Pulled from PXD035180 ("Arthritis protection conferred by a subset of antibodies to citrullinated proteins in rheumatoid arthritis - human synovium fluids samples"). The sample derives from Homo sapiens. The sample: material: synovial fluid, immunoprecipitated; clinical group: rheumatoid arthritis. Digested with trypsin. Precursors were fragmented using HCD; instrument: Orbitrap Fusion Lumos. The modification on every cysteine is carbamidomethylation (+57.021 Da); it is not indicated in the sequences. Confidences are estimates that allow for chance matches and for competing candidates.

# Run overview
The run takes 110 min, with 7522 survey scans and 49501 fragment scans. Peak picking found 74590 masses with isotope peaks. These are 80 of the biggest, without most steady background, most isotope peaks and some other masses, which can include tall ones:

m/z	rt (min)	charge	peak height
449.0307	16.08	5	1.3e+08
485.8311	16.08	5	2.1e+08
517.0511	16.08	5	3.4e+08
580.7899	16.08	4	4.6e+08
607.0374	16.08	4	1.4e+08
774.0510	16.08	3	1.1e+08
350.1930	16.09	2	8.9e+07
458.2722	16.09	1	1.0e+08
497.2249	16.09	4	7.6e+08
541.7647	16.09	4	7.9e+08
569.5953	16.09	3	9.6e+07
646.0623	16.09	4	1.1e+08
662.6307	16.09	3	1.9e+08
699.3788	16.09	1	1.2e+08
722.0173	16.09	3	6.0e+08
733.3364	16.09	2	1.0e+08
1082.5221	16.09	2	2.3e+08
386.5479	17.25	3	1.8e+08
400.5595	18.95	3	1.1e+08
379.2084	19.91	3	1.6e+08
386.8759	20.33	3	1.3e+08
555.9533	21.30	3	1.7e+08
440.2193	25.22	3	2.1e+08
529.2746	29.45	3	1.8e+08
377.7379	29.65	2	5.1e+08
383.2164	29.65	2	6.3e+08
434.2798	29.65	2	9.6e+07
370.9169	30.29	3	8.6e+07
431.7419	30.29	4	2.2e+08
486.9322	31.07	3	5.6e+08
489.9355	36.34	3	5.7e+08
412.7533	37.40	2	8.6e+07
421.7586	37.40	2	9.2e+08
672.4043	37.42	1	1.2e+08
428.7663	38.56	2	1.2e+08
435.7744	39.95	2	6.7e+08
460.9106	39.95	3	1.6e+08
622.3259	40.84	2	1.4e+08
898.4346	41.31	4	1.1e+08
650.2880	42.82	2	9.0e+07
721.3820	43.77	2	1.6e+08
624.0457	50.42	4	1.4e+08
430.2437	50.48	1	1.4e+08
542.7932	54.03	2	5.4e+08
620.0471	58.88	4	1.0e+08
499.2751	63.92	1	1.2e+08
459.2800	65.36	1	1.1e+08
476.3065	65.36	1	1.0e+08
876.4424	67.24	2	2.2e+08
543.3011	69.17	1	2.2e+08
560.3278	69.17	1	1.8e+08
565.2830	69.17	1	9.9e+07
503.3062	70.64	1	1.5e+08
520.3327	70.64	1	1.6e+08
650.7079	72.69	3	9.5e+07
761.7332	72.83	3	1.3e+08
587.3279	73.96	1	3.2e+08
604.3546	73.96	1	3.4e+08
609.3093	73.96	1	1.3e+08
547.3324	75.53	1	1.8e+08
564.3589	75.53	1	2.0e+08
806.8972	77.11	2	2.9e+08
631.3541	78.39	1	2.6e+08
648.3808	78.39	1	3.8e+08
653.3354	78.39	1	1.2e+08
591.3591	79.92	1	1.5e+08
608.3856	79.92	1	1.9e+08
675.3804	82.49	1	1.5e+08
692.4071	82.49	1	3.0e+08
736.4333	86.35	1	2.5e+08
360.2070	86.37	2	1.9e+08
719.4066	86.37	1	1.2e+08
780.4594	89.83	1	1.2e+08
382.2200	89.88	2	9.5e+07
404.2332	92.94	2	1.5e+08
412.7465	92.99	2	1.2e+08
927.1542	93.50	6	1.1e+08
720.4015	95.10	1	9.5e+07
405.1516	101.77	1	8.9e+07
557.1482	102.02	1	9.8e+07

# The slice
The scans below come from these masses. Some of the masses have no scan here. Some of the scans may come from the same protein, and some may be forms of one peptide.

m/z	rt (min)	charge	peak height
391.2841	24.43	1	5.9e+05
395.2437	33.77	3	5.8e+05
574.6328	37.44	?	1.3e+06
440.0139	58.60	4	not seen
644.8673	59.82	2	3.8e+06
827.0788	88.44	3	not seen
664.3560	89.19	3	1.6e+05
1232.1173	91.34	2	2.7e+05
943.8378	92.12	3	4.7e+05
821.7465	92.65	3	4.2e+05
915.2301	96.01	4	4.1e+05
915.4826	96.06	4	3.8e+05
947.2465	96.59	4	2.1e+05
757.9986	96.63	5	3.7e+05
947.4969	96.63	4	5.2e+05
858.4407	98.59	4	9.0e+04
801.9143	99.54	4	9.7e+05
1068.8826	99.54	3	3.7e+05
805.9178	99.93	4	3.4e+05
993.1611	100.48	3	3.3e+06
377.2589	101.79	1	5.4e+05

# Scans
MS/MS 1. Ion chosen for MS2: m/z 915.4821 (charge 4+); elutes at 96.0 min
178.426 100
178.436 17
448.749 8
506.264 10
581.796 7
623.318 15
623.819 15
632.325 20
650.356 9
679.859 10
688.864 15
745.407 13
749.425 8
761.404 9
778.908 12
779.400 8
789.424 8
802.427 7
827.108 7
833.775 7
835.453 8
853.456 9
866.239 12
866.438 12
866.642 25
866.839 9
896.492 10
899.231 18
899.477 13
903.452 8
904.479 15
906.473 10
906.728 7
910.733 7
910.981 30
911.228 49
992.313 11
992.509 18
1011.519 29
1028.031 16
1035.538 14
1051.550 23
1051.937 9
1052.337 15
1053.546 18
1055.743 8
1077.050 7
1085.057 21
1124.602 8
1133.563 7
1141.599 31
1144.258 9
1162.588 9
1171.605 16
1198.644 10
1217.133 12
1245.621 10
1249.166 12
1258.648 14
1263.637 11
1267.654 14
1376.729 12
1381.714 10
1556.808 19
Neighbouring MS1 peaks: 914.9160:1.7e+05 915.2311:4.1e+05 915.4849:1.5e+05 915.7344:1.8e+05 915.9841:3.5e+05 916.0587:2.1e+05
Interpretation: IPSRFSTPEFTILNTFHIPSFTIDFVEM[Oxidation]KVK picked at isotope +1
Assignment confidence: 90%
Alternative assignments: -
From: Apolipoprotein B-100 (APOB, P04114)
Ions assigned:
178.426 100 none
178.436 17 none
448.749 8 y7²⁺
506.264 10 y8²⁺
581.796 7 b10²⁺
623.318 15 b11-H2O²⁺
623.819 15 b11-H2O²⁺ 13C
632.325 20 b11²⁺
650.356 9 y5
679.859 10 b12-H2O²⁺
688.864 15 b12²⁺
745.407 13 b13²⁺
749.425 8 y6
761.404 9 y19³⁺
778.908 12 y13²⁺
779.400 8 none
789.424 8 b7
802.427 7 b14²⁺
827.108 7 none
833.775 7 none
835.453 8 y14²⁺
853.456 9 none
866.239 12 none
866.438 12 none
866.642 25 none
866.839 9 none
896.492 10 y7
899.231 18 precursor-CH4SO⁴⁺
899.477 13 precursor-CH4SO⁴⁺ 13C
903.452 8 none
904.479 15 none
906.473 10 none
906.728 7 none
910.733 7 precursor-H2O⁴⁺
910.981 30 precursor-NH3⁴⁺
911.228 49 precursor-NH3⁴⁺ 13C
992.313 11 none
992.509 18 none
1011.519 29 y8
1028.031 16 y17²⁺
1035.538 14 none
1051.550 23 b18²⁺
1051.937 9 none
1052.337 15 none
1053.546 18 none
1055.743 8 none
1077.050 7 none
1085.057 21 y18²⁺
1124.602 8 y9
1133.563 7 none
1141.599 31 y19²⁺
1144.258 9 none
1162.588 9 b10
1171.605 16 none
1198.644 10 none
1217.133 12 b21²⁺
1245.621 10 b11-H2O
1249.166 12 none
1258.648 14 b22-H2O²⁺
1263.637 11 b11
1267.654 14 b22²⁺
1376.729 12 b12
1381.714 10 b24²⁺
1556.808 19 y13

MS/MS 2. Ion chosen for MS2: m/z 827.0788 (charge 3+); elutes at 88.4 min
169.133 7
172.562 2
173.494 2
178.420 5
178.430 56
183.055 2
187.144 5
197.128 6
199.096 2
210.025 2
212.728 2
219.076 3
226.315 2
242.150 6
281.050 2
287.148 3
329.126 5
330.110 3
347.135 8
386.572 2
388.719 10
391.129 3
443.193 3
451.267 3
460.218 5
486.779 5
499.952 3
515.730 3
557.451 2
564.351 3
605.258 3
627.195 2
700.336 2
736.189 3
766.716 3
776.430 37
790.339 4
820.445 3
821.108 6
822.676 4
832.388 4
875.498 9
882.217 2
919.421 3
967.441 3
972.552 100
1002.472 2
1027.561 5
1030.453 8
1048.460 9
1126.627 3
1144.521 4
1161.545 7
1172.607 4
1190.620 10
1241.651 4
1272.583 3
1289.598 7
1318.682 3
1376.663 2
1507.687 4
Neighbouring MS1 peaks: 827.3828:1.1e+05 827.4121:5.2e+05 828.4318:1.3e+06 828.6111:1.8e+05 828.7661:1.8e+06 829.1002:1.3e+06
Interpretation: TIDQM[Oxidation]LNSELQW[Dioxidation]PVPDIYLR
Assignment confidence: 90%
Alternative assignments: -
From: Apolipoprotein B-100 (APOB, P04114)
Ions assigned:
169.133 7 none
172.562 2 none
173.494 2 none
178.420 5 none
178.430 56 none
183.055 2 none
187.144 5 a2
197.128 6 b2-H2O
199.096 2 none
210.025 2 none
212.728 2 none
219.076 3 none
226.315 2 none
242.150 6 internal LQ
281.050 2 none
287.148 3 none
329.126 5 none
330.110 3 none
347.135 8 internal QW[Dioxidation]
386.572 2 none
388.719 10 y6²⁺
391.129 3 internal DQM[Oxidation]
443.193 3 none
451.267 3 y3
460.218 5 internal LQW[Dioxidation]
486.779 5 y8²⁺
499.952 3 none
515.730 3 none
557.451 2 none
564.351 3 y4
605.258 3 b5
627.195 2 none
700.336 2 b6-H2O
736.189 3 none
766.716 3 none
776.430 37 y6
790.339 4 none
820.445 3 none
821.108 6 none
822.676 4 none
832.388 4 b7
875.498 9 y7
882.217 2 none
919.421 3 b8
967.441 3 none
972.552 100 y8
1002.472 2 none
1027.561 5 none
1030.453 8 b9-H2O
1048.460 9 b9
1126.627 3 none
1144.521 4 b10-NH3
1161.545 7 b10
1172.607 4 y9-H2O
1190.620 10 y9
1241.651 4 none
1272.583 3 b11-NH3
1289.598 7 b11
1318.682 3 y10
1376.663 2 none
1507.687 4 b12

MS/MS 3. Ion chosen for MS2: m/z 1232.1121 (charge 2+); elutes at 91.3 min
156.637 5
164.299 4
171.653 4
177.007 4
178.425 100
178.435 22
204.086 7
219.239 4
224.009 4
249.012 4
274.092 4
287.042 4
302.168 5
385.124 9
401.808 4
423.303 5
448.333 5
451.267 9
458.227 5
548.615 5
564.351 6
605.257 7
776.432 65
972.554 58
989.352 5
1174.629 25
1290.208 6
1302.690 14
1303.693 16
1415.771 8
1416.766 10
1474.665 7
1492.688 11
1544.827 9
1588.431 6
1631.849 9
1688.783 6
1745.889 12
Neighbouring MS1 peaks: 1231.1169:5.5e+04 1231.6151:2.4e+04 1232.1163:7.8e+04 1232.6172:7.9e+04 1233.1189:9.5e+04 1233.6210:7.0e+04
Compared with scan 2, this peptide measures about 16.00 Da lighter. Shared peaks include scan 2's b5, y3, y4, y6 and y8. Moved by the same mass: scan 2's y9 to 1174.629, y10 to 1302.690.
Interpretation: TIDQM[Oxidation]LNSELQW[Oxidation]PVPDIYLR
Assignment confidence: 90%
Alternative assignments: -
From: Apolipoprotein B-100 (APOB, P04114)
Ions assigned:
156.637 5 none
164.299 4 none
171.653 4 none
177.007 4 none
178.425 100 none
178.435 22 none
204.086 7 none
219.239 4 none
224.009 4 none
249.012 4 none
274.092 4 none
287.042 4 none
302.168 5 a3
385.124 9 none
401.808 4 none
423.303 5 none
448.333 5 none
451.267 9 y3
458.227 5 b4
548.615 5 none
564.351 6 y4
605.257 7 b5
776.432 65 y6
972.554 58 y8
989.352 5 none
1174.629 25 y9
1290.208 6 none
1302.690 14 y10
1303.693 16 y10 13C
1415.771 8 y11
1416.766 10 y11 13C
1474.665 7 b12-NH3
1492.688 11 none
1544.827 9 y12
1588.431 6 none
1631.849 9 y13
1688.783 6 none
1745.889 12 y14

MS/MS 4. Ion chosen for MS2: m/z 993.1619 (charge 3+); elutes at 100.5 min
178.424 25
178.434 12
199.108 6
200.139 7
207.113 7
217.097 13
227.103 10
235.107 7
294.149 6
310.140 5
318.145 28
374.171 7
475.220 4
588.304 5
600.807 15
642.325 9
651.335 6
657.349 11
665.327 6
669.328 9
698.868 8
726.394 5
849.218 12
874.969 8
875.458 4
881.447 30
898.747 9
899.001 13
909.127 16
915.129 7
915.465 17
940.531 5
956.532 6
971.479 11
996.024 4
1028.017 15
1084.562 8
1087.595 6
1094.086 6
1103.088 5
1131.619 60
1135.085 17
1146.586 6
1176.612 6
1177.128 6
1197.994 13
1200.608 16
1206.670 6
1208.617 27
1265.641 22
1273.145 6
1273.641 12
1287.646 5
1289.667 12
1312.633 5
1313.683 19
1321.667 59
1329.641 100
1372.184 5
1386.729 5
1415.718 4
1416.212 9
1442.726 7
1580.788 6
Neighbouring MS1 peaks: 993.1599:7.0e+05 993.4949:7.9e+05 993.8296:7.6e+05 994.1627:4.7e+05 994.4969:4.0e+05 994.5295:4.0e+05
Interpretation: FSTPEFTILNTFHIPSFTIDFVEM[Oxidation]K
Assignment confidence: 99%
Alternative assignments: -
From: Apolipoprotein B-100 (APOB, P04114)
Ions assigned:
178.424 25 none
178.434 12 none
199.108 6 internal TP
200.139 7 none
207.113 7 a2
217.097 13 b2-H2O
227.103 10 internal PE
235.107 7 b2
294.149 6 y2
310.140 5 none
318.145 28 b3-H2O
374.171 7 internal PEF
475.220 4 internal TPEF
588.304 5 internal PEFTI
600.807 15 none
642.325 9 none
651.335 6 none
657.349 11 none
665.327 6 y11²⁺
669.328 9 y5
698.868 8 none
726.394 5 none
849.218 12 none
874.969 8 none
875.458 4 none
881.447 30 y22³⁺
898.747 9 none
899.001 13 none
909.127 16 none
915.129 7 y23³⁺
915.465 17 y23³⁺ 13C
940.531 5 none
956.532 6 none
971.479 11 y16²⁺
996.024 4 y17-CH4SO²⁺
1028.017 15 y17²⁺
1084.562 8 y18²⁺
1087.595 6 none
1094.086 6 none
1103.088 5 y19-CH4SO²⁺
1131.619 60 none
1135.085 17 y19²⁺
1146.586 6 none
1176.612 6 none
1177.128 6 none
1197.994 13 none
1200.608 16 none
1206.670 6 none
1208.617 27 y20²⁺
1265.641 22 y11-CH4SO
1273.145 6 y21²⁺
1273.641 12 y21²⁺ 13C
1287.646 5 none
1289.667 12 y22-CH4SO²⁺
1312.633 5 none
1313.683 19 none
1321.667 59 y22²⁺
1329.641 100 y11
1372.184 5 y23²⁺
1386.729 5 none
1415.718 4 y24²⁺
1416.212 9 y24²⁺ 13C
1442.726 7 y12
1580.788 6 none

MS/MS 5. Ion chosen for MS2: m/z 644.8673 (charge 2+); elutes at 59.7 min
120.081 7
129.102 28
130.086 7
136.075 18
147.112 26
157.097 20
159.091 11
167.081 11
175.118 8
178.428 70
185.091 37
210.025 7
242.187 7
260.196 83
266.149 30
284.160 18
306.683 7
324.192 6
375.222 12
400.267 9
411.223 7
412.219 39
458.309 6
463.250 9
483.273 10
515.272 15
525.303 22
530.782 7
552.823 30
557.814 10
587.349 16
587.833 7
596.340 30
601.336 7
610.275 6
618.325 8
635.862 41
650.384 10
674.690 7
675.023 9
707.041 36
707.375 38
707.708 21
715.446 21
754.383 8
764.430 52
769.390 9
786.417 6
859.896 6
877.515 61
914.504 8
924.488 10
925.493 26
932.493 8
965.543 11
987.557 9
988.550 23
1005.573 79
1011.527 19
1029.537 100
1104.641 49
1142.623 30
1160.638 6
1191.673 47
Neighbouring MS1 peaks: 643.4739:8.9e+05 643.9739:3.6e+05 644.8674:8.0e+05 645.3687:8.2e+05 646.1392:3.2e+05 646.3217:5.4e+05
Interpretation: PSVQINFKDLK
Assignment confidence: 99%
Alternative assignments: -
From: Apolipoprotein B-100 (APOB, P04114)
Ions assigned:
120.081 7 Imm-F
129.102 28 y1-H2O
130.086 7 y1-NH3
136.075 18 none
147.112 26 y1
157.097 20 a2
159.091 11 none
167.081 11 b2-H2O
175.118 8 none
178.428 70 none
185.091 37 b2
210.025 7 none
242.187 7 y2-H2O
260.196 83 y2
266.149 30 b3-H2O
284.160 18 b3
306.683 7 none
324.192 6 none
375.222 12 y3
400.267 9 none
411.223 7 none
412.219 39 b4
458.309 6 none
463.250 9 none
483.273 10 none
515.272 15 b9²⁺
525.303 22 b5
530.782 7 none
552.823 30 y9²⁺
557.814 10 none
587.349 16 none
587.833 7 y10-NH3²⁺
596.340 30 y10²⁺
601.336 7 none
610.275 6 none
618.325 8 none
635.862 41 precursor-H2O²⁺
650.384 10 y5
674.690 7 none
675.023 9 none
707.041 36 none
707.375 38 none
707.708 21 none
715.446 21 none
754.383 8 none
764.430 52 y6
769.390 9 b7-NH3
786.417 6 b7
859.896 6 none
877.515 61 y7
914.504 8 b8
924.488 10 none
925.493 26 none
932.493 8 none
965.543 11 none
987.557 9 y8-H2O
988.550 23 y8-NH3
1005.573 79 y8
1011.527 19 b9-H2O
1029.537 100 b9
1104.641 49 y9
1142.623 30 b10
1160.638 6 none
1191.673 47 y10

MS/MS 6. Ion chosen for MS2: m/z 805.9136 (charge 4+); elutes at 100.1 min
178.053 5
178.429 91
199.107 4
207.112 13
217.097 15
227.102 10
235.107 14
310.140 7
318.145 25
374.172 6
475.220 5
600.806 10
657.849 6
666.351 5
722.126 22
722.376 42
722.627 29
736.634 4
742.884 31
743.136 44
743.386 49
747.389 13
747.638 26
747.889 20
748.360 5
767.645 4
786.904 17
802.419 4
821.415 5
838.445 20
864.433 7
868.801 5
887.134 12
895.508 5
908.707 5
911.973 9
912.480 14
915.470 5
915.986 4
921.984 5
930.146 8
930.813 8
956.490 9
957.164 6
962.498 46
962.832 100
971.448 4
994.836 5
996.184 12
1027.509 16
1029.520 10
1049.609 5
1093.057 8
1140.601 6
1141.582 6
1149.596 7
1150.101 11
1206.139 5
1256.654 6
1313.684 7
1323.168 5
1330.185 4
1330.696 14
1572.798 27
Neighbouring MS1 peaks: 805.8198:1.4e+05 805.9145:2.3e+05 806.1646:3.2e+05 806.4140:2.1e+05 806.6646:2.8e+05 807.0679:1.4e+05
Compared with scan 4, this peptide measures about 243.16 Da heavier. Recurring here: scan 4's b2. Moved by the same mass, divided by the ion's charge: scan 4's y5 to 912.480 (y7 here), y11 to 1572.798 (y13 here), y11²⁺ to 786.904 (y13²⁺ here), y16²⁺ to 1093.057 (y18²⁺ here), y17²⁺ to 1149.596 (y19²⁺ here).
Interpretation: FSTPEFTILNTFHIPSFTIDFVEM[Dioxidation]KVK
Assignment confidence: 80%
Alternative assignments: -
From: Apolipoprotein B-100 (APOB, P04114), if the peptide is right
Ions assigned:
178.053 5 none
178.429 91 none
199.107 4 none
207.112 13 a2
217.097 15 b2-H2O
227.102 10 none
235.107 14 b2
310.140 7 none
318.145 25 b3-H2O
374.172 6 internal PEF
475.220 5 internal TPEF
600.806 10 none
657.849 6 none
666.351 5 y5
722.126 22 y24⁴⁺
722.376 42 y24⁴⁺ 13C
722.627 29 y24⁴⁺ 13C2
736.634 4 none
742.884 31 none
743.136 44 none
743.386 49 none
747.389 13 y25⁴⁺
747.638 26 y25⁴⁺ 13C
747.889 20 y25⁴⁺ 13C2
748.360 5 none
767.645 4 none
786.904 17 y13²⁺
802.419 4 none
821.415 5 none
838.445 20 none
864.433 7 b15-H2O²⁺
868.801 5 none
887.134 12 y22³⁺
895.508 5 none
908.707 5 none
911.973 9 y15²⁺
912.480 14 y7
915.470 5 none
915.986 4 none
921.984 5 none
930.146 8 y23³⁺
930.813 8 none
956.490 9 none
957.164 6 none
962.498 46 y24³⁺
962.832 100 y24³⁺ 13C
971.448 4 none
994.836 5 none
996.184 12 y25³⁺
1027.509 16 y8
1029.520 10 none
1049.609 5 none
1093.057 8 y18²⁺
1140.601 6 y9
1141.582 6 none
1149.596 7 y19²⁺
1150.101 11 y19²⁺ 13C
1206.139 5 y20²⁺
1256.654 6 y21²⁺
1313.684 7 none
1323.168 5 none
1330.185 4 y22²⁺
1330.696 14 none
1572.798 27 y13

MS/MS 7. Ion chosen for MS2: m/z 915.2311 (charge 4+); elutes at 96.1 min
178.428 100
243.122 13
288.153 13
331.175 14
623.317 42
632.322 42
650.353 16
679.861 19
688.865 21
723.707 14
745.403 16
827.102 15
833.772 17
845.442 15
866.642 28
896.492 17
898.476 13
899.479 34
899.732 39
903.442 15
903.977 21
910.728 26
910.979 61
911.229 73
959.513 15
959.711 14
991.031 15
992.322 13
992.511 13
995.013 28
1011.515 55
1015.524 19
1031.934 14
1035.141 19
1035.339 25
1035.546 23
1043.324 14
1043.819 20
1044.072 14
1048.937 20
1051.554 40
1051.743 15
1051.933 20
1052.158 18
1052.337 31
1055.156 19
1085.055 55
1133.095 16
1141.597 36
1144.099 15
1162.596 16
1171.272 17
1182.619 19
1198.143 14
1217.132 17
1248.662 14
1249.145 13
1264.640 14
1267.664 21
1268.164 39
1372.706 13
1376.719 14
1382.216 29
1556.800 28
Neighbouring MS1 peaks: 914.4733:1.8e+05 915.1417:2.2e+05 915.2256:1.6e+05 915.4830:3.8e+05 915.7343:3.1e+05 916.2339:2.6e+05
Interpretation: IPSRFSTPEFTILNTFHIPSFTIDFVEM[Oxidation]KVK
Assignment confidence: 99%
Alternative assignments: -
From: Apolipoprotein B-100 (APOB, P04114)
Ions assigned:
178.428 100 none
243.122 13 none
288.153 13 none
331.175 14 none
623.317 42 b11-H2O²⁺
632.322 42 b11²⁺
650.353 16 y5
679.861 19 b12-H2O²⁺
688.865 21 b12²⁺
723.707 14 y18³⁺
745.403 16 b13²⁺
827.102 15 none
833.772 17 none
845.442 15 b22³⁺
866.642 28 none
896.492 17 y7
898.476 13 none
899.479 34 none
899.732 39 none
903.442 15 none
903.977 21 y15²⁺
910.728 26 precursor-H2O⁴⁺
910.979 61 precursor-NH3⁴⁺
911.229 73 precursor-NH3⁴⁺ 13C
959.513 15 none
959.711 14 none
991.031 15 none
992.322 13 none
992.511 13 none
995.013 28 b17²⁺
1011.515 55 y8
1015.524 19 b9
1031.934 14 none
1035.141 19 none
1035.339 25 none
1035.546 23 none
1043.324 14 none
1043.819 20 none
1044.072 14 none
1048.937 20 none
1051.554 40 b18²⁺
1051.743 15 none
1051.933 20 none
1052.158 18 none
1052.337 31 none
1055.156 19 none
1085.055 55 y18²⁺
1133.095 16 y19-NH3²⁺
1141.597 36 y19²⁺
1144.099 15 none
1162.596 16 b10
1171.272 17 b30³⁺
1182.619 19 none
1198.143 14 y20²⁺
1217.132 17 b21²⁺
1248.662 14 y21²⁺
1249.145 13 none
1264.640 14 none
1267.664 21 b22²⁺
1268.164 39 b22²⁺ 13C
1372.706 13 y11
1376.719 14 b12
1382.216 29 none
1556.800 28 y13

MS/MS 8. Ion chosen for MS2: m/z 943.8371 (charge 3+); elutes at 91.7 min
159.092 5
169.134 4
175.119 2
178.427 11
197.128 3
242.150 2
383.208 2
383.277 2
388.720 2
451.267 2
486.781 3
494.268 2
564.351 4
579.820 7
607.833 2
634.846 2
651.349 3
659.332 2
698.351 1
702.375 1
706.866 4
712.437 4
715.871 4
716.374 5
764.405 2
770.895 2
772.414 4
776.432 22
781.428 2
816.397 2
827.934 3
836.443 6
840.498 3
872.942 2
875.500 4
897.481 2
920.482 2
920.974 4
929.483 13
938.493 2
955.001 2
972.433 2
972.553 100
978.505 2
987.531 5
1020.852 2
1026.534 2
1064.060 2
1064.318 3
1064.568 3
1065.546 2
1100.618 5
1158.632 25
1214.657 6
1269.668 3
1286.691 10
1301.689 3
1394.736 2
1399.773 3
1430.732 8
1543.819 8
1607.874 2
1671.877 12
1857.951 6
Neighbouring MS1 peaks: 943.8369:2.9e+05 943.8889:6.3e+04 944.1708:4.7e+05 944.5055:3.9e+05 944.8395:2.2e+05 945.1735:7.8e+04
Relative to scan 3, the neutral mass is about 366.28 Da heavier. The peaks in common include scan 3's y3, y4, y6 and y8.
Interpretation: IIRTIDQM[Oxidation]LNSELQWPVPDIYLR
Assignment confidence: 99%
Alternative assignments: -
From: Apolipoprotein B-100 (APOB, P04114)
Ions assigned:
159.092 5 Imm-W
169.134 4 internal PV-CO
175.119 2 y1
178.427 11 none
197.128 3 internal PV
242.150 2 internal LQ
383.208 2 internal WPV
383.277 2 b3
388.720 2 y6²⁺
451.267 2 y3
486.781 3 y8²⁺
494.268 2 b8²⁺
564.351 4 y4
579.820 7 y9²⁺
607.833 2 b10²⁺
634.846 2 y10-H2O²⁺
651.349 3 b11²⁺
659.332 2 none
698.351 1 none
702.375 1 none
706.866 4 b12-H2O²⁺
712.437 4 b6
715.871 4 b12²⁺
716.374 5 b12²⁺ 13C
764.405 2 none
770.895 2 none
772.414 4 b13²⁺
776.432 22 y6
781.428 2 none
816.397 2 none
827.934 3 b14-NH3²⁺
836.443 6 b14²⁺
840.498 3 b7
872.942 2 none
875.500 4 y7
897.481 2 none
920.482 2 b15-H2O²⁺
920.974 4 b15-NH3²⁺
929.483 13 b15²⁺
938.493 2 none
955.001 2 none
972.433 2 none
972.553 100 y8
978.505 2 none
987.531 5 b8
1020.852 2 none
1026.534 2 none
1064.060 2 none
1064.318 3 none
1064.568 3 none
1065.546 2 none
1100.618 5 b9
1158.632 25 y9
1214.657 6 b10
1269.668 3 y10-NH3
1286.691 10 y10
1301.689 3 b11
1394.736 2 none
1399.773 3 y11
1430.732 8 b12
1543.819 8 b13
1607.874 2 b14-CH4SO
1671.877 12 b14
1857.951 6 b15

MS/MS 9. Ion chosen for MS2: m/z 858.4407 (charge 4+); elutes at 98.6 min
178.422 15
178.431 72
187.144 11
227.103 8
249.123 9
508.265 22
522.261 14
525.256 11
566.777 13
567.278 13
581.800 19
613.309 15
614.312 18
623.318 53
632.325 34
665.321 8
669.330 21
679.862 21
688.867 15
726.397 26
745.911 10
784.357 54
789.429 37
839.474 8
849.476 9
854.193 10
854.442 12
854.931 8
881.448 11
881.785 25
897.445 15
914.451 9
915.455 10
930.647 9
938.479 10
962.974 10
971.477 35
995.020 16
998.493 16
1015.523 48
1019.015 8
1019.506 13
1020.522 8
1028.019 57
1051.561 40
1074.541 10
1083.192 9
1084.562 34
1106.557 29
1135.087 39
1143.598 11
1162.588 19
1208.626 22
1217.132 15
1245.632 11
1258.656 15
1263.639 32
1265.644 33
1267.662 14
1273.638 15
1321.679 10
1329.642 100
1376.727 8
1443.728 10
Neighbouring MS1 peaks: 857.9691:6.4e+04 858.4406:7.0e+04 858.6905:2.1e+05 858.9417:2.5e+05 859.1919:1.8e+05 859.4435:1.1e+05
Compared with scan 7, the neutral mass is about 227.16 Da lighter. Recurring here: scan 7's b10, b11²⁺, b12, b12²⁺, b17²⁺, b18²⁺, b21²⁺ and b22²⁺. Shifted by that mass, divided by the ion's charge: scan 7's y7 to 669.330 (y5 here), y8 to 784.357 (y6 here), y13 to 1329.642 (y11 here), y18²⁺ to 971.477 (y16²⁺ here), y19²⁺ to 1028.019 (y17²⁺ here).
Interpretation: IPSRFSTPEFTILNTFHIPSFTIDFVEM[Oxidation]K
Assignment confidence: 99%
Alternative assignments: -
From: Apolipoprotein B-100 (APOB, P04114)
Ions assigned:
178.422 15 none
178.431 72 none
187.144 11 none
227.103 8 internal PE
249.123 9 internal FT
508.265 22 b9²⁺
522.261 14 y4
525.256 11 none
566.777 13 none
567.278 13 none
581.800 19 b10²⁺
613.309 15 none
614.312 18 none
623.318 53 b11-H2O²⁺
632.325 34 b11²⁺
665.321 8 y11²⁺
669.330 21 y5
679.862 21 b12-H2O²⁺
688.867 15 b12²⁺
726.397 26 none
745.911 10 none
784.357 54 y6
789.429 37 b7
839.474 8 none
849.476 9 none
854.193 10 precursor-NH3⁴⁺
854.442 12 precursor-NH3⁴⁺ 13C
854.931 8 y14-H2O²⁺
881.448 11 y22³⁺
881.785 25 y22³⁺ 13C
897.445 15 y7
914.451 9 y15²⁺
915.455 10 none
930.647 9 none
938.479 10 none
962.974 10 none
971.477 35 y16²⁺
995.020 16 b17²⁺
998.493 16 y8
1015.523 48 b9
1019.015 8 y17-H2O²⁺
1019.506 13 y17-NH3²⁺
1020.522 8 none
1028.019 57 y17²⁺
1051.561 40 b18²⁺
1074.541 10 none
1083.192 9 none
1084.562 34 y18²⁺
1106.557 29 y28³⁺
1135.087 39 y19²⁺
1143.598 11 b20²⁺
1162.588 19 b10
1208.626 22 y20²⁺
1217.132 15 b21²⁺
1245.632 11 b11-H2O
1258.656 15 b22-H2O²⁺
1263.639 32 b11
1265.644 33 y11-CH4SO
1267.662 14 b22²⁺
1273.638 15 none
1321.679 10 y22²⁺
1329.642 100 y11
1376.727 8 b12
1443.728 10 none

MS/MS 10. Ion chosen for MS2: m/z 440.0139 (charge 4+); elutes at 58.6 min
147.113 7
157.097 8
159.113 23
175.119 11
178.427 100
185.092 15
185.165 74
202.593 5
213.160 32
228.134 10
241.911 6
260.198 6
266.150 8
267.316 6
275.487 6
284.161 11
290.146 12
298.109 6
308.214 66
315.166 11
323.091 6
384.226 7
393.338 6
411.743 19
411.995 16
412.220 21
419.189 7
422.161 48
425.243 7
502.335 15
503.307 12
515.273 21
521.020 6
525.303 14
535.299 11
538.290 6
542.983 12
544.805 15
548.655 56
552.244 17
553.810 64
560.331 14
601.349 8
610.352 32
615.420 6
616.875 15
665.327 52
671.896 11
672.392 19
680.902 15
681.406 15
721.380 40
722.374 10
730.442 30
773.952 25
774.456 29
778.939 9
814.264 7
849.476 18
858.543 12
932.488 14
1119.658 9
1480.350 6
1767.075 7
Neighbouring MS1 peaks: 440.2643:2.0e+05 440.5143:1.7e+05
Interpretation: IPSVQINFKDLKNIK
Assignment confidence: 99%
Alternative assignments: -
From: Apolipoprotein B-100 (APOB, P04114)
Ions assigned:
147.113 7 y1
157.097 8 none
159.113 23 none
175.119 11 none
178.427 100 none
185.092 15 none
185.165 74 none
202.593 5 none
213.160 32 none
228.134 10 none
241.911 6 none
260.198 6 y2
266.150 8 internal PSV-H2O
267.316 6 none
275.487 6 none
284.161 11 internal PSV
290.146 12 none
298.109 6 none
308.214 66 y5²⁺
315.166 11 internal SVQ
323.091 6 none
384.226 7 none
393.338 6 none
411.743 19 y14⁴⁺
411.995 16 y14⁴⁺ 13C
412.220 21 internal PSVQ
419.189 7 none
422.161 48 none
425.243 7 none
502.335 15 y4
503.307 12 y8²⁺
515.273 21 none
521.020 6 none
525.303 14 b5
535.299 11 none
538.290 6 none
542.983 12 none
544.805 15 none
548.655 56 y14³⁺
552.244 17 none
553.810 64 none
560.331 14 y9²⁺
601.349 8 none
610.352 32 none
615.420 6 y5
616.875 15 y10²⁺
665.327 52 none
671.896 11 y11-H2O²⁺
672.392 19 y11-NH3²⁺
680.902 15 y11²⁺
681.406 15 y11²⁺ 13C
721.380 40 none
722.374 10 none
730.442 30 y6
773.952 25 y13²⁺
774.456 29 y13²⁺ 13C
778.939 9 none
814.264 7 none
849.476 18 none
858.543 12 y7
932.488 14 none
1119.658 9 y9
1480.350 6 none
1767.075 7 none

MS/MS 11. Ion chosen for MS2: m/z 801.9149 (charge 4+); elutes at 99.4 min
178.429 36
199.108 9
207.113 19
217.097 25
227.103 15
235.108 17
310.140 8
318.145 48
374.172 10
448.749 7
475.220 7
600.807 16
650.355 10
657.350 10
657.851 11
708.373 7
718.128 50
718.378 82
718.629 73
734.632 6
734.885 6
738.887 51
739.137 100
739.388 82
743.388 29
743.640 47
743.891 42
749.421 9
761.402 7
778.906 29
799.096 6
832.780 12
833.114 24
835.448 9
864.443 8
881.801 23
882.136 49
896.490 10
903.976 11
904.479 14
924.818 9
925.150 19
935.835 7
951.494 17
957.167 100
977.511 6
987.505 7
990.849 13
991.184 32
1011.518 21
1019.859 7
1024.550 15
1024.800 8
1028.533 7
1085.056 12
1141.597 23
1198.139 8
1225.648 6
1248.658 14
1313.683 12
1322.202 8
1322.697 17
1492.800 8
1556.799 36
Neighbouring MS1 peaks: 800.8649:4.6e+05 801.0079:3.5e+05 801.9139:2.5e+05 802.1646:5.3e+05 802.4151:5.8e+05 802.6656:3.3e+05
Against scan 4, this peptide measures about 227.17 Da heavier. Shared peaks include that scan's b2. Moved by the same mass, divided by the ion's charge: that scan's y5 to 896.490 (y7 here), y11 to 1556.799 (y13 here), y11²⁺ to 778.906 (y13²⁺ here), y16²⁺ to 1085.056 (y18²⁺ here), y17²⁺ to 1141.597 (y19²⁺ here).
Interpretation: FSTPEFTILNTFHIPSFTIDFVEM[Oxidation]KVK
Assignment confidence: 99%
Alternative assignments: -
From: Apolipoprotein B-100 (APOB, P04114)
Ions assigned:
178.429 36 none
199.108 9 none
207.113 19 a2
217.097 25 b2-H2O
227.103 15 none
235.108 17 b2
310.140 8 none
318.145 48 b3-H2O
374.172 10 internal PEF
448.749 7 y7²⁺
475.220 7 internal TPEF
600.807 16 none
650.355 10 y5
657.350 10 none
657.851 11 none
708.373 7 none
718.128 50 y24⁴⁺
718.378 82 y24⁴⁺ 13C
718.629 73 y24⁴⁺ 13C2
734.632 6 none
734.885 6 none
738.887 51 none
739.137 100 none
739.388 82 none
743.388 29 y25⁴⁺
743.640 47 y25⁴⁺ 13C
743.891 42 y25⁴⁺ 13C2
749.421 9 y6
761.402 7 y19³⁺
778.906 29 y13²⁺
799.096 6 y20³⁺
832.780 12 y21³⁺
833.114 24 y21³⁺ 13C
835.448 9 y14²⁺
864.443 8 b15-H2O²⁺
881.801 23 y22³⁺
882.136 49 y22³⁺ 13C
896.490 10 y7
903.976 11 y15²⁺
904.479 14 y15²⁺ 13C
924.818 9 y23³⁺
925.150 19 y23³⁺ 13C
935.835 7 none
951.494 17 none
957.167 100 y24³⁺
977.511 6 y16²⁺
987.505 7 none
990.849 13 y25³⁺
991.184 32 y25³⁺ 13C
1011.518 21 y8
1019.859 7 y26³⁺
1024.550 15 none
1024.800 8 none
1028.533 7 none
1085.056 12 y18²⁺
1141.597 23 y19²⁺
1198.139 8 y20²⁺
1225.648 6 y10
1248.658 14 y21²⁺
1313.683 12 y22-NH3²⁺
1322.202 8 y22²⁺
1322.697 17 y22²⁺ 13C
1492.800 8 y13-CH4SO
1556.799 36 y13

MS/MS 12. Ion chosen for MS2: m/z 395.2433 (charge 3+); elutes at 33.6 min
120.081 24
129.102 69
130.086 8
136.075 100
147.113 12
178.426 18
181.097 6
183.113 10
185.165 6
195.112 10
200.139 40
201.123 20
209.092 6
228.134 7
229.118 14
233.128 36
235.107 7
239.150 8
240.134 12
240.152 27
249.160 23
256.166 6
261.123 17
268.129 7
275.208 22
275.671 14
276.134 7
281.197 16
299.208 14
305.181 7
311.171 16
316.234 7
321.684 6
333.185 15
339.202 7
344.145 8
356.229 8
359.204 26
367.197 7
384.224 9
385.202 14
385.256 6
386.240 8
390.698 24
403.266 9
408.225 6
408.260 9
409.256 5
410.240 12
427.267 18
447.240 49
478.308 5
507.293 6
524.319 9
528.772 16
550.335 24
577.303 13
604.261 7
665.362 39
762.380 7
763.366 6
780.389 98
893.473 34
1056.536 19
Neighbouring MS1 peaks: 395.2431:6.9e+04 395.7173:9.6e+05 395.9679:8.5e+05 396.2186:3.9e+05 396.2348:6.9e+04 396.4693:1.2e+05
Interpretation: DLKNIKIPSR
Assignment confidence: 60%
Alternative assignments: -
From: Apolipoprotein B-100 (APOB, P04114), if the peptide is right
Ions assigned:
120.081 24 none
129.102 69 none
130.086 8 none
136.075 100 none
147.113 12 none
178.426 18 none
181.097 6 none
183.113 10 none
185.165 6 none
195.112 10 none
200.139 40 none
201.123 20 a2
209.092 6 none
228.134 7 y4-NH3²⁺
229.118 14 b2
233.128 36 none
235.107 7 none
239.150 8 none
240.134 12 none
240.152 27 none
249.160 23 none
256.166 6 none
261.123 17 none
268.129 7 none
275.208 22 none
275.671 14 none
276.134 7 none
281.197 16 none
299.208 14 none
305.181 7 none
311.171 16 none
316.234 7 none
321.684 6 none
333.185 15 none
339.202 7 b3-H2O
344.145 8 none
356.229 8 none
359.204 26 y3
367.197 7 none
384.224 9 none
385.202 14 none
385.256 6 none
386.240 8 none
390.698 24 none
403.266 9 none
408.225 6 none
408.260 9 none
409.256 5 none
410.240 12 none
427.267 18 none
447.240 49 none
478.308 5 y8²⁺
507.293 6 none
524.319 9 none
528.772 16 none
550.335 24 none
577.303 13 none
604.261 7 none
665.362 39 none
762.380 7 none
763.366 6 none
780.389 98 none
893.473 34 none
1056.536 19 none

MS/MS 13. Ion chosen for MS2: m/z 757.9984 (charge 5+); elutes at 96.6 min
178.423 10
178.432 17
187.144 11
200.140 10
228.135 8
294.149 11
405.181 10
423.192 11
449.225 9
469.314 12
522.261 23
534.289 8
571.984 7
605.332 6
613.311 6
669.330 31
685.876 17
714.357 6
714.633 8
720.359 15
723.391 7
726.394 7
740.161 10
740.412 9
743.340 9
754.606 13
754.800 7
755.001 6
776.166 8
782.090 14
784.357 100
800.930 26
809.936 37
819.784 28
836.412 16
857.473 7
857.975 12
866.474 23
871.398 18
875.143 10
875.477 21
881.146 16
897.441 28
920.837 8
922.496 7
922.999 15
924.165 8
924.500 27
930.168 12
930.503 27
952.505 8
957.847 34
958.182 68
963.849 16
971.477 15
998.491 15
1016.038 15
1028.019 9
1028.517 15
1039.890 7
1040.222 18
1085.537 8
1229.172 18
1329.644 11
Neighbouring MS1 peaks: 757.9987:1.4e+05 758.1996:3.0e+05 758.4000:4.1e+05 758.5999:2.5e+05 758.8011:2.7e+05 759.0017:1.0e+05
Against scan 9, the neutral mass is about 355.22 Da heavier. The peaks in common include scan 9's y4, y5, y6, y7, y8, y11, y16²⁺ and y17²⁺. Moved by the same mass, divided by the ion's charge: scan 9's b9²⁺ to 685.876 (b12²⁺ here), b11²⁺ to 809.936 (b14²⁺ here), b12²⁺ to 866.474 (b15²⁺ here), b18²⁺ to 1229.172 (b21²⁺ here).
Interpretation: NIKIPSRFSTPEFTILNTFHIPSFTIDFVEM[Oxidation]K
Assignment confidence: 99%
Alternative assignments: -
From: Apolipoprotein B-100 (APOB, P04114)
Ions assigned:
178.423 10 none
178.432 17 none
187.144 11 none
200.140 10 a2
228.135 8 b2
294.149 11 y2
405.181 10 y3-H2O
423.192 11 y3
449.225 9 y7²⁺
469.314 12 b4
522.261 23 y4
534.289 8 none
571.984 7 none
605.332 6 y5-CH4SO
613.311 6 none
669.330 31 y5
685.876 17 b12²⁺
714.357 6 none
714.633 8 none
720.359 15 y6-CH4SO
723.391 7 none
726.394 7 none
740.161 10 none
740.412 9 none
743.340 9 none
754.606 13 none
754.800 7 none
755.001 6 none
776.166 8 none
782.090 14 b20³⁺
784.357 100 y6
800.930 26 b14-H2O²⁺
809.936 37 b14²⁺
819.784 28 b21³⁺
836.412 16 none
857.473 7 b15-H2O²⁺
857.975 12 b15-H2O²⁺ 13C
866.474 23 b15²⁺
871.398 18 none
875.143 10 none
875.477 21 none
881.146 16 b23³⁺
897.441 28 y7
920.837 8 none
922.496 7 none
922.999 15 none
924.165 8 none
924.500 27 none
930.168 12 b24³⁺
930.503 27 b24³⁺ 13C
952.505 8 none
957.847 34 none
958.182 68 none
963.849 16 b25³⁺
971.477 15 y16²⁺
998.491 15 y8
1016.038 15 none
1028.019 9 y17²⁺
1028.517 15 y17²⁺ 13C
1039.890 7 b27³⁺
1040.222 18 b27³⁺ 13C
1085.537 8 none
1229.172 18 b21²⁺
1329.644 11 y11

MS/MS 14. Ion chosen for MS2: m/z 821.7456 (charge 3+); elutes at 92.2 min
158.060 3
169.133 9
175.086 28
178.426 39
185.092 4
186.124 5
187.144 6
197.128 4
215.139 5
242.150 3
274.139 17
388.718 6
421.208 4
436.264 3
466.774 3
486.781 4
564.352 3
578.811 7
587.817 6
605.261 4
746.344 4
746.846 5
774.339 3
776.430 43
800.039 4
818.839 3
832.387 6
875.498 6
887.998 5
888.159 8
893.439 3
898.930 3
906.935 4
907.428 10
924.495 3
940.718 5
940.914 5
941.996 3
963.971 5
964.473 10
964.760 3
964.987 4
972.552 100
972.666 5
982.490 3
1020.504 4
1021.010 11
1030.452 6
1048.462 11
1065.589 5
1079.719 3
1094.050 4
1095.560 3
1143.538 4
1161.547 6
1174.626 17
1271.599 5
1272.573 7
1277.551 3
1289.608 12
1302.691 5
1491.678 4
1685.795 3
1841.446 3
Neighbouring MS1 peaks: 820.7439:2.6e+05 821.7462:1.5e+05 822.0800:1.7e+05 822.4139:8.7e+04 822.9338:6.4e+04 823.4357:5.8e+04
Same neutral mass as scan 3, in a different charge state. Recurring here: scan 3's b5, y4, y6, y8, y9 and y10.
Interpretation: TIDQM[Oxidation]LNSELQW[Oxidation]PVPDIYLR
Assignment confidence: 90%
Alternative assignments: -
From: Apolipoprotein B-100 (APOB, P04114)
Ions assigned:
158.060 3 none
169.133 9 none
175.086 28 none
178.426 39 none
185.092 4 none
186.124 5 none
187.144 6 a2
197.128 4 b2-H2O
215.139 5 b2
242.150 3 internal LQ
274.139 17 none
388.718 6 y6²⁺
421.208 4 none
436.264 3 none
466.774 3 none
486.781 4 y8²⁺
564.352 3 y4
578.811 7 y9-H2O²⁺
587.817 6 y9²⁺
605.261 4 b5
746.344 4 none
746.846 5 none
774.339 3 none
776.430 43 y6
800.039 4 none
818.839 3 none
832.387 6 b7
875.498 6 y7
887.998 5 none
888.159 8 none
893.439 3 none
898.930 3 none
906.935 4 none
907.428 10 none
924.495 3 none
940.718 5 none
940.914 5 none
941.996 3 none
963.971 5 none
964.473 10 none
964.760 3 none
964.987 4 none
972.552 100 y8
972.666 5 none
982.490 3 none
1020.504 4 none
1021.010 11 none
1030.452 6 b9-H2O
1048.462 11 b9
1065.589 5 none
1079.719 3 none
1094.050 4 none
1095.560 3 none
1143.538 4 b10-H2O
1161.547 6 b10
1174.626 17 y9
1271.599 5 b11-H2O
1272.573 7 b11-NH3
1277.551 3 none
1289.608 12 b11
1302.691 5 y10
1491.678 4 b12
1685.795 3 none
1841.446 3 none

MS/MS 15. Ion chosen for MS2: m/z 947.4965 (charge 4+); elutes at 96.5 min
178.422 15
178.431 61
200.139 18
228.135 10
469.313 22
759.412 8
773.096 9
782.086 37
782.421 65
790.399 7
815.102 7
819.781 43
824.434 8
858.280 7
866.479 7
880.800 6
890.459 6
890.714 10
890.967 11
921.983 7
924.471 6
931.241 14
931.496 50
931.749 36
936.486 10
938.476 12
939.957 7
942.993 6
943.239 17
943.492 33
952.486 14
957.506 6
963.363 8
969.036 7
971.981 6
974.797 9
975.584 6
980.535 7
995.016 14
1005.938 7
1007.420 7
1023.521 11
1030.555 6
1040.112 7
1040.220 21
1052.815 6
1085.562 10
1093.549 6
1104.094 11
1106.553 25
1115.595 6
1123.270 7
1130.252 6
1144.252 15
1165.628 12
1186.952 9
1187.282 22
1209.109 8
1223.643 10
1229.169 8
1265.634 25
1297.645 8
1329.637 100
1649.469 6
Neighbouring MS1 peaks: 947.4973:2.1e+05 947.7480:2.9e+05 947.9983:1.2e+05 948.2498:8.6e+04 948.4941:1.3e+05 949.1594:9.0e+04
Interpretation: NIKIPSRFSTPEFTILNTFHIPSFTIDFVEM[Oxidation]K picked at isotope +1
Assignment confidence: 90%
Alternative assignments: -
From: Apolipoprotein B-100 (APOB, P04114)
Ions assigned:
178.422 15 none
178.431 61 none
200.139 18 a2
228.135 10 b2
469.313 22 b4
759.412 8 b13²⁺
773.096 9 none
782.086 37 b20³⁺
782.421 65 b20³⁺ 13C
790.399 7 y13²⁺
815.102 7 none
819.781 43 b21³⁺
824.434 8 none
858.280 7 none
866.479 7 b15²⁺
880.800 6 none
890.459 6 y30⁴⁺
890.714 10 y30⁴⁺ 13C
890.967 11 y30⁴⁺ 13C2
921.983 7 none
924.471 6 none
931.241 14 precursor-CH4SO⁴⁺
931.496 50 precursor-CH4SO⁴⁺ 13C
931.749 36 precursor-CH4SO⁴⁺ 13C2
936.486 10 none
938.476 12 none
939.957 7 none
942.993 6 precursor-NH3⁴⁺
943.239 17 precursor-NH3⁴⁺ 13C
943.492 33 precursor-NH3⁴⁺ 13C2
952.486 14 none
957.506 6 none
963.363 8 none
969.036 7 none
971.981 6 none
974.797 9 none
975.584 6 none
980.535 7 none
995.016 14 none
1005.938 7 none
1007.420 7 none
1023.521 11 none
1030.555 6 b18²⁺
1040.112 7 none
1040.220 21 none
1052.815 6 none
1085.562 10 none
1093.549 6 none
1104.094 11 b19²⁺
1106.553 25 y28³⁺
1115.595 6 none
1123.270 7 none
1130.252 6 none
1144.252 15 y29³⁺
1165.628 12 none
1186.952 9 y30³⁺
1187.282 22 y30³⁺ 13C
1209.109 8 none
1223.643 10 none
1229.169 8 b21²⁺
1265.634 25 y11-CH4SO
1297.645 8 none
1329.637 100 y11
1649.469 6 none

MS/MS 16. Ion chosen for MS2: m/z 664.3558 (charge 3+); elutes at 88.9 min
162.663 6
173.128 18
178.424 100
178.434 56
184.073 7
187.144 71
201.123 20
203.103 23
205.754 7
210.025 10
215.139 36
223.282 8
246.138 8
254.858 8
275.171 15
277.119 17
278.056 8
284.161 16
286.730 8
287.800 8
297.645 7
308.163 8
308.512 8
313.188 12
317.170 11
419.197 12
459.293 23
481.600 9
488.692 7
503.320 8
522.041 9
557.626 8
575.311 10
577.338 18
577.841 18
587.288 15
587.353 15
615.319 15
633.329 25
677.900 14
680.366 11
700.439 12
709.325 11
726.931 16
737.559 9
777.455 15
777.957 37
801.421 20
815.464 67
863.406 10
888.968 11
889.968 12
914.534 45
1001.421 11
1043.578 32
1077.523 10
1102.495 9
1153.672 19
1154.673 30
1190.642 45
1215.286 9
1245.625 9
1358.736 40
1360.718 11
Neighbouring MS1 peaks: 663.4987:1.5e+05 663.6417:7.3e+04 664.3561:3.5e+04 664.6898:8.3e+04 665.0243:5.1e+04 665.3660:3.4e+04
Interpretation: TILGTM[Oxidation]PAFEVS[Formyl]LQALQK
Assignment confidence: 90%
Alternative assignments: -
From: Apolipoprotein B-100 (APOB, P04114)
Ions assigned:
162.663 6 none
173.128 18 none
178.424 100 none
178.434 56 none
184.073 7 none
187.144 71 a2
201.123 20 none
203.103 23 none
205.754 7 none
210.025 10 none
215.139 36 b2
223.282 8 none
246.138 8 none
254.858 8 none
275.171 15 y2
277.119 17 internal FE
278.056 8 none
284.161 16 none
286.730 8 none
287.800 8 none
297.645 7 none
308.163 8 none
308.512 8 none
313.188 12 internal LQA
317.170 11 none
419.197 12 internal LGTM[Oxidation]
459.293 23 y4
481.600 9 none
488.692 7 none
503.320 8 none
522.041 9 none
557.626 8 none
575.311 10 none
577.338 18 none
577.841 18 none
587.288 15 none
587.353 15 y5
615.319 15 b6-H2O
633.329 25 b6
677.900 14 none
680.366 11 none
700.439 12 y6
709.325 11 none
726.931 16 none
737.559 9 none
777.455 15 none
777.957 37 none
801.421 20 b8
815.464 67 y7
863.406 10 none
888.968 11 y16²⁺
889.968 12 none
914.534 45 y8
1001.421 11 none
1043.578 32 y9
1077.523 10 b10
1102.495 9 none
1153.672 19 none
1154.673 30 none
1190.642 45 y10
1215.286 9 none
1245.625 9 none
1358.736 40 y12
1360.718 11 none

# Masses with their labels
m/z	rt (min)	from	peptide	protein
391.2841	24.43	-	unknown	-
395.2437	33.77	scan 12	DLKNIKIPSR (uncertain)	APOB, if the peptide is right
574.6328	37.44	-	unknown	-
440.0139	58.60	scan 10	IPSVQINFKDLKNIK	APOB
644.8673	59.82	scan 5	PSVQINFKDLK	APOB
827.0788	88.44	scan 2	TIDQM[Oxidation]LNSELQW[Dioxidation]PVPDIYLR	APOB
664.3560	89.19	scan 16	TILGTM[Oxidation]PAFEVS[Formyl]LQALQK	APOB
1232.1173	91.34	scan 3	TIDQM[Oxidation]LNSELQW[Oxidation]PVPDIYLR	APOB
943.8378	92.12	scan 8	IIRTIDQM[Oxidation]LNSELQWPVPDIYLR	APOB
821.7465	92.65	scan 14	TIDQM[Oxidation]LNSELQW[Oxidation]PVPDIYLR	APOB
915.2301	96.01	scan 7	IPSRFSTPEFTILNTFHIPSFTIDFVEM[Oxidation]KVK	APOB
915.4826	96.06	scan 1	IPSRFSTPEFTILNTFHIPSFTIDFVEM[Oxidation]KVK picked at isotope +1	APOB
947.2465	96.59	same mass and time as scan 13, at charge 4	NIKIPSRFSTPEFTILNTFHIPSFTIDFVEM[Oxidation]K	APOB
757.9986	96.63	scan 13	NIKIPSRFSTPEFTILNTFHIPSFTIDFVEM[Oxidation]K	APOB
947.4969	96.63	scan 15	NIKIPSRFSTPEFTILNTFHIPSFTIDFVEM[Oxidation]K picked at isotope +1	APOB
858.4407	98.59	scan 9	IPSRFSTPEFTILNTFHIPSFTIDFVEM[Oxidation]K	APOB
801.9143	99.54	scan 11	FSTPEFTILNTFHIPSFTIDFVEM[Oxidation]KVK	APOB
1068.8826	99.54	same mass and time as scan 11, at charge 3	FSTPEFTILNTFHIPSFTIDFVEM[Oxidation]KVK	APOB
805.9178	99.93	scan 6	FSTPEFTILNTFHIPSFTIDFVEM[Dioxidation]KVK (uncertain)	APOB, if the peptide is right
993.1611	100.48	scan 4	FSTPEFTILNTFHIPSFTIDFVEM[Oxidation]K	APOB
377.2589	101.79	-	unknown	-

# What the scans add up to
- Scans 1, 2, 3, 4, 5, 7, 8, 9, 10, 11, 13, 14, 15 and 16: 10 peptides of Apolipoprotein B-100 (APOB, P04114). These scans cover residues 2592-2609 and 2626-2694 of its 4563 residues. Scans 6 and 12 may belong here too.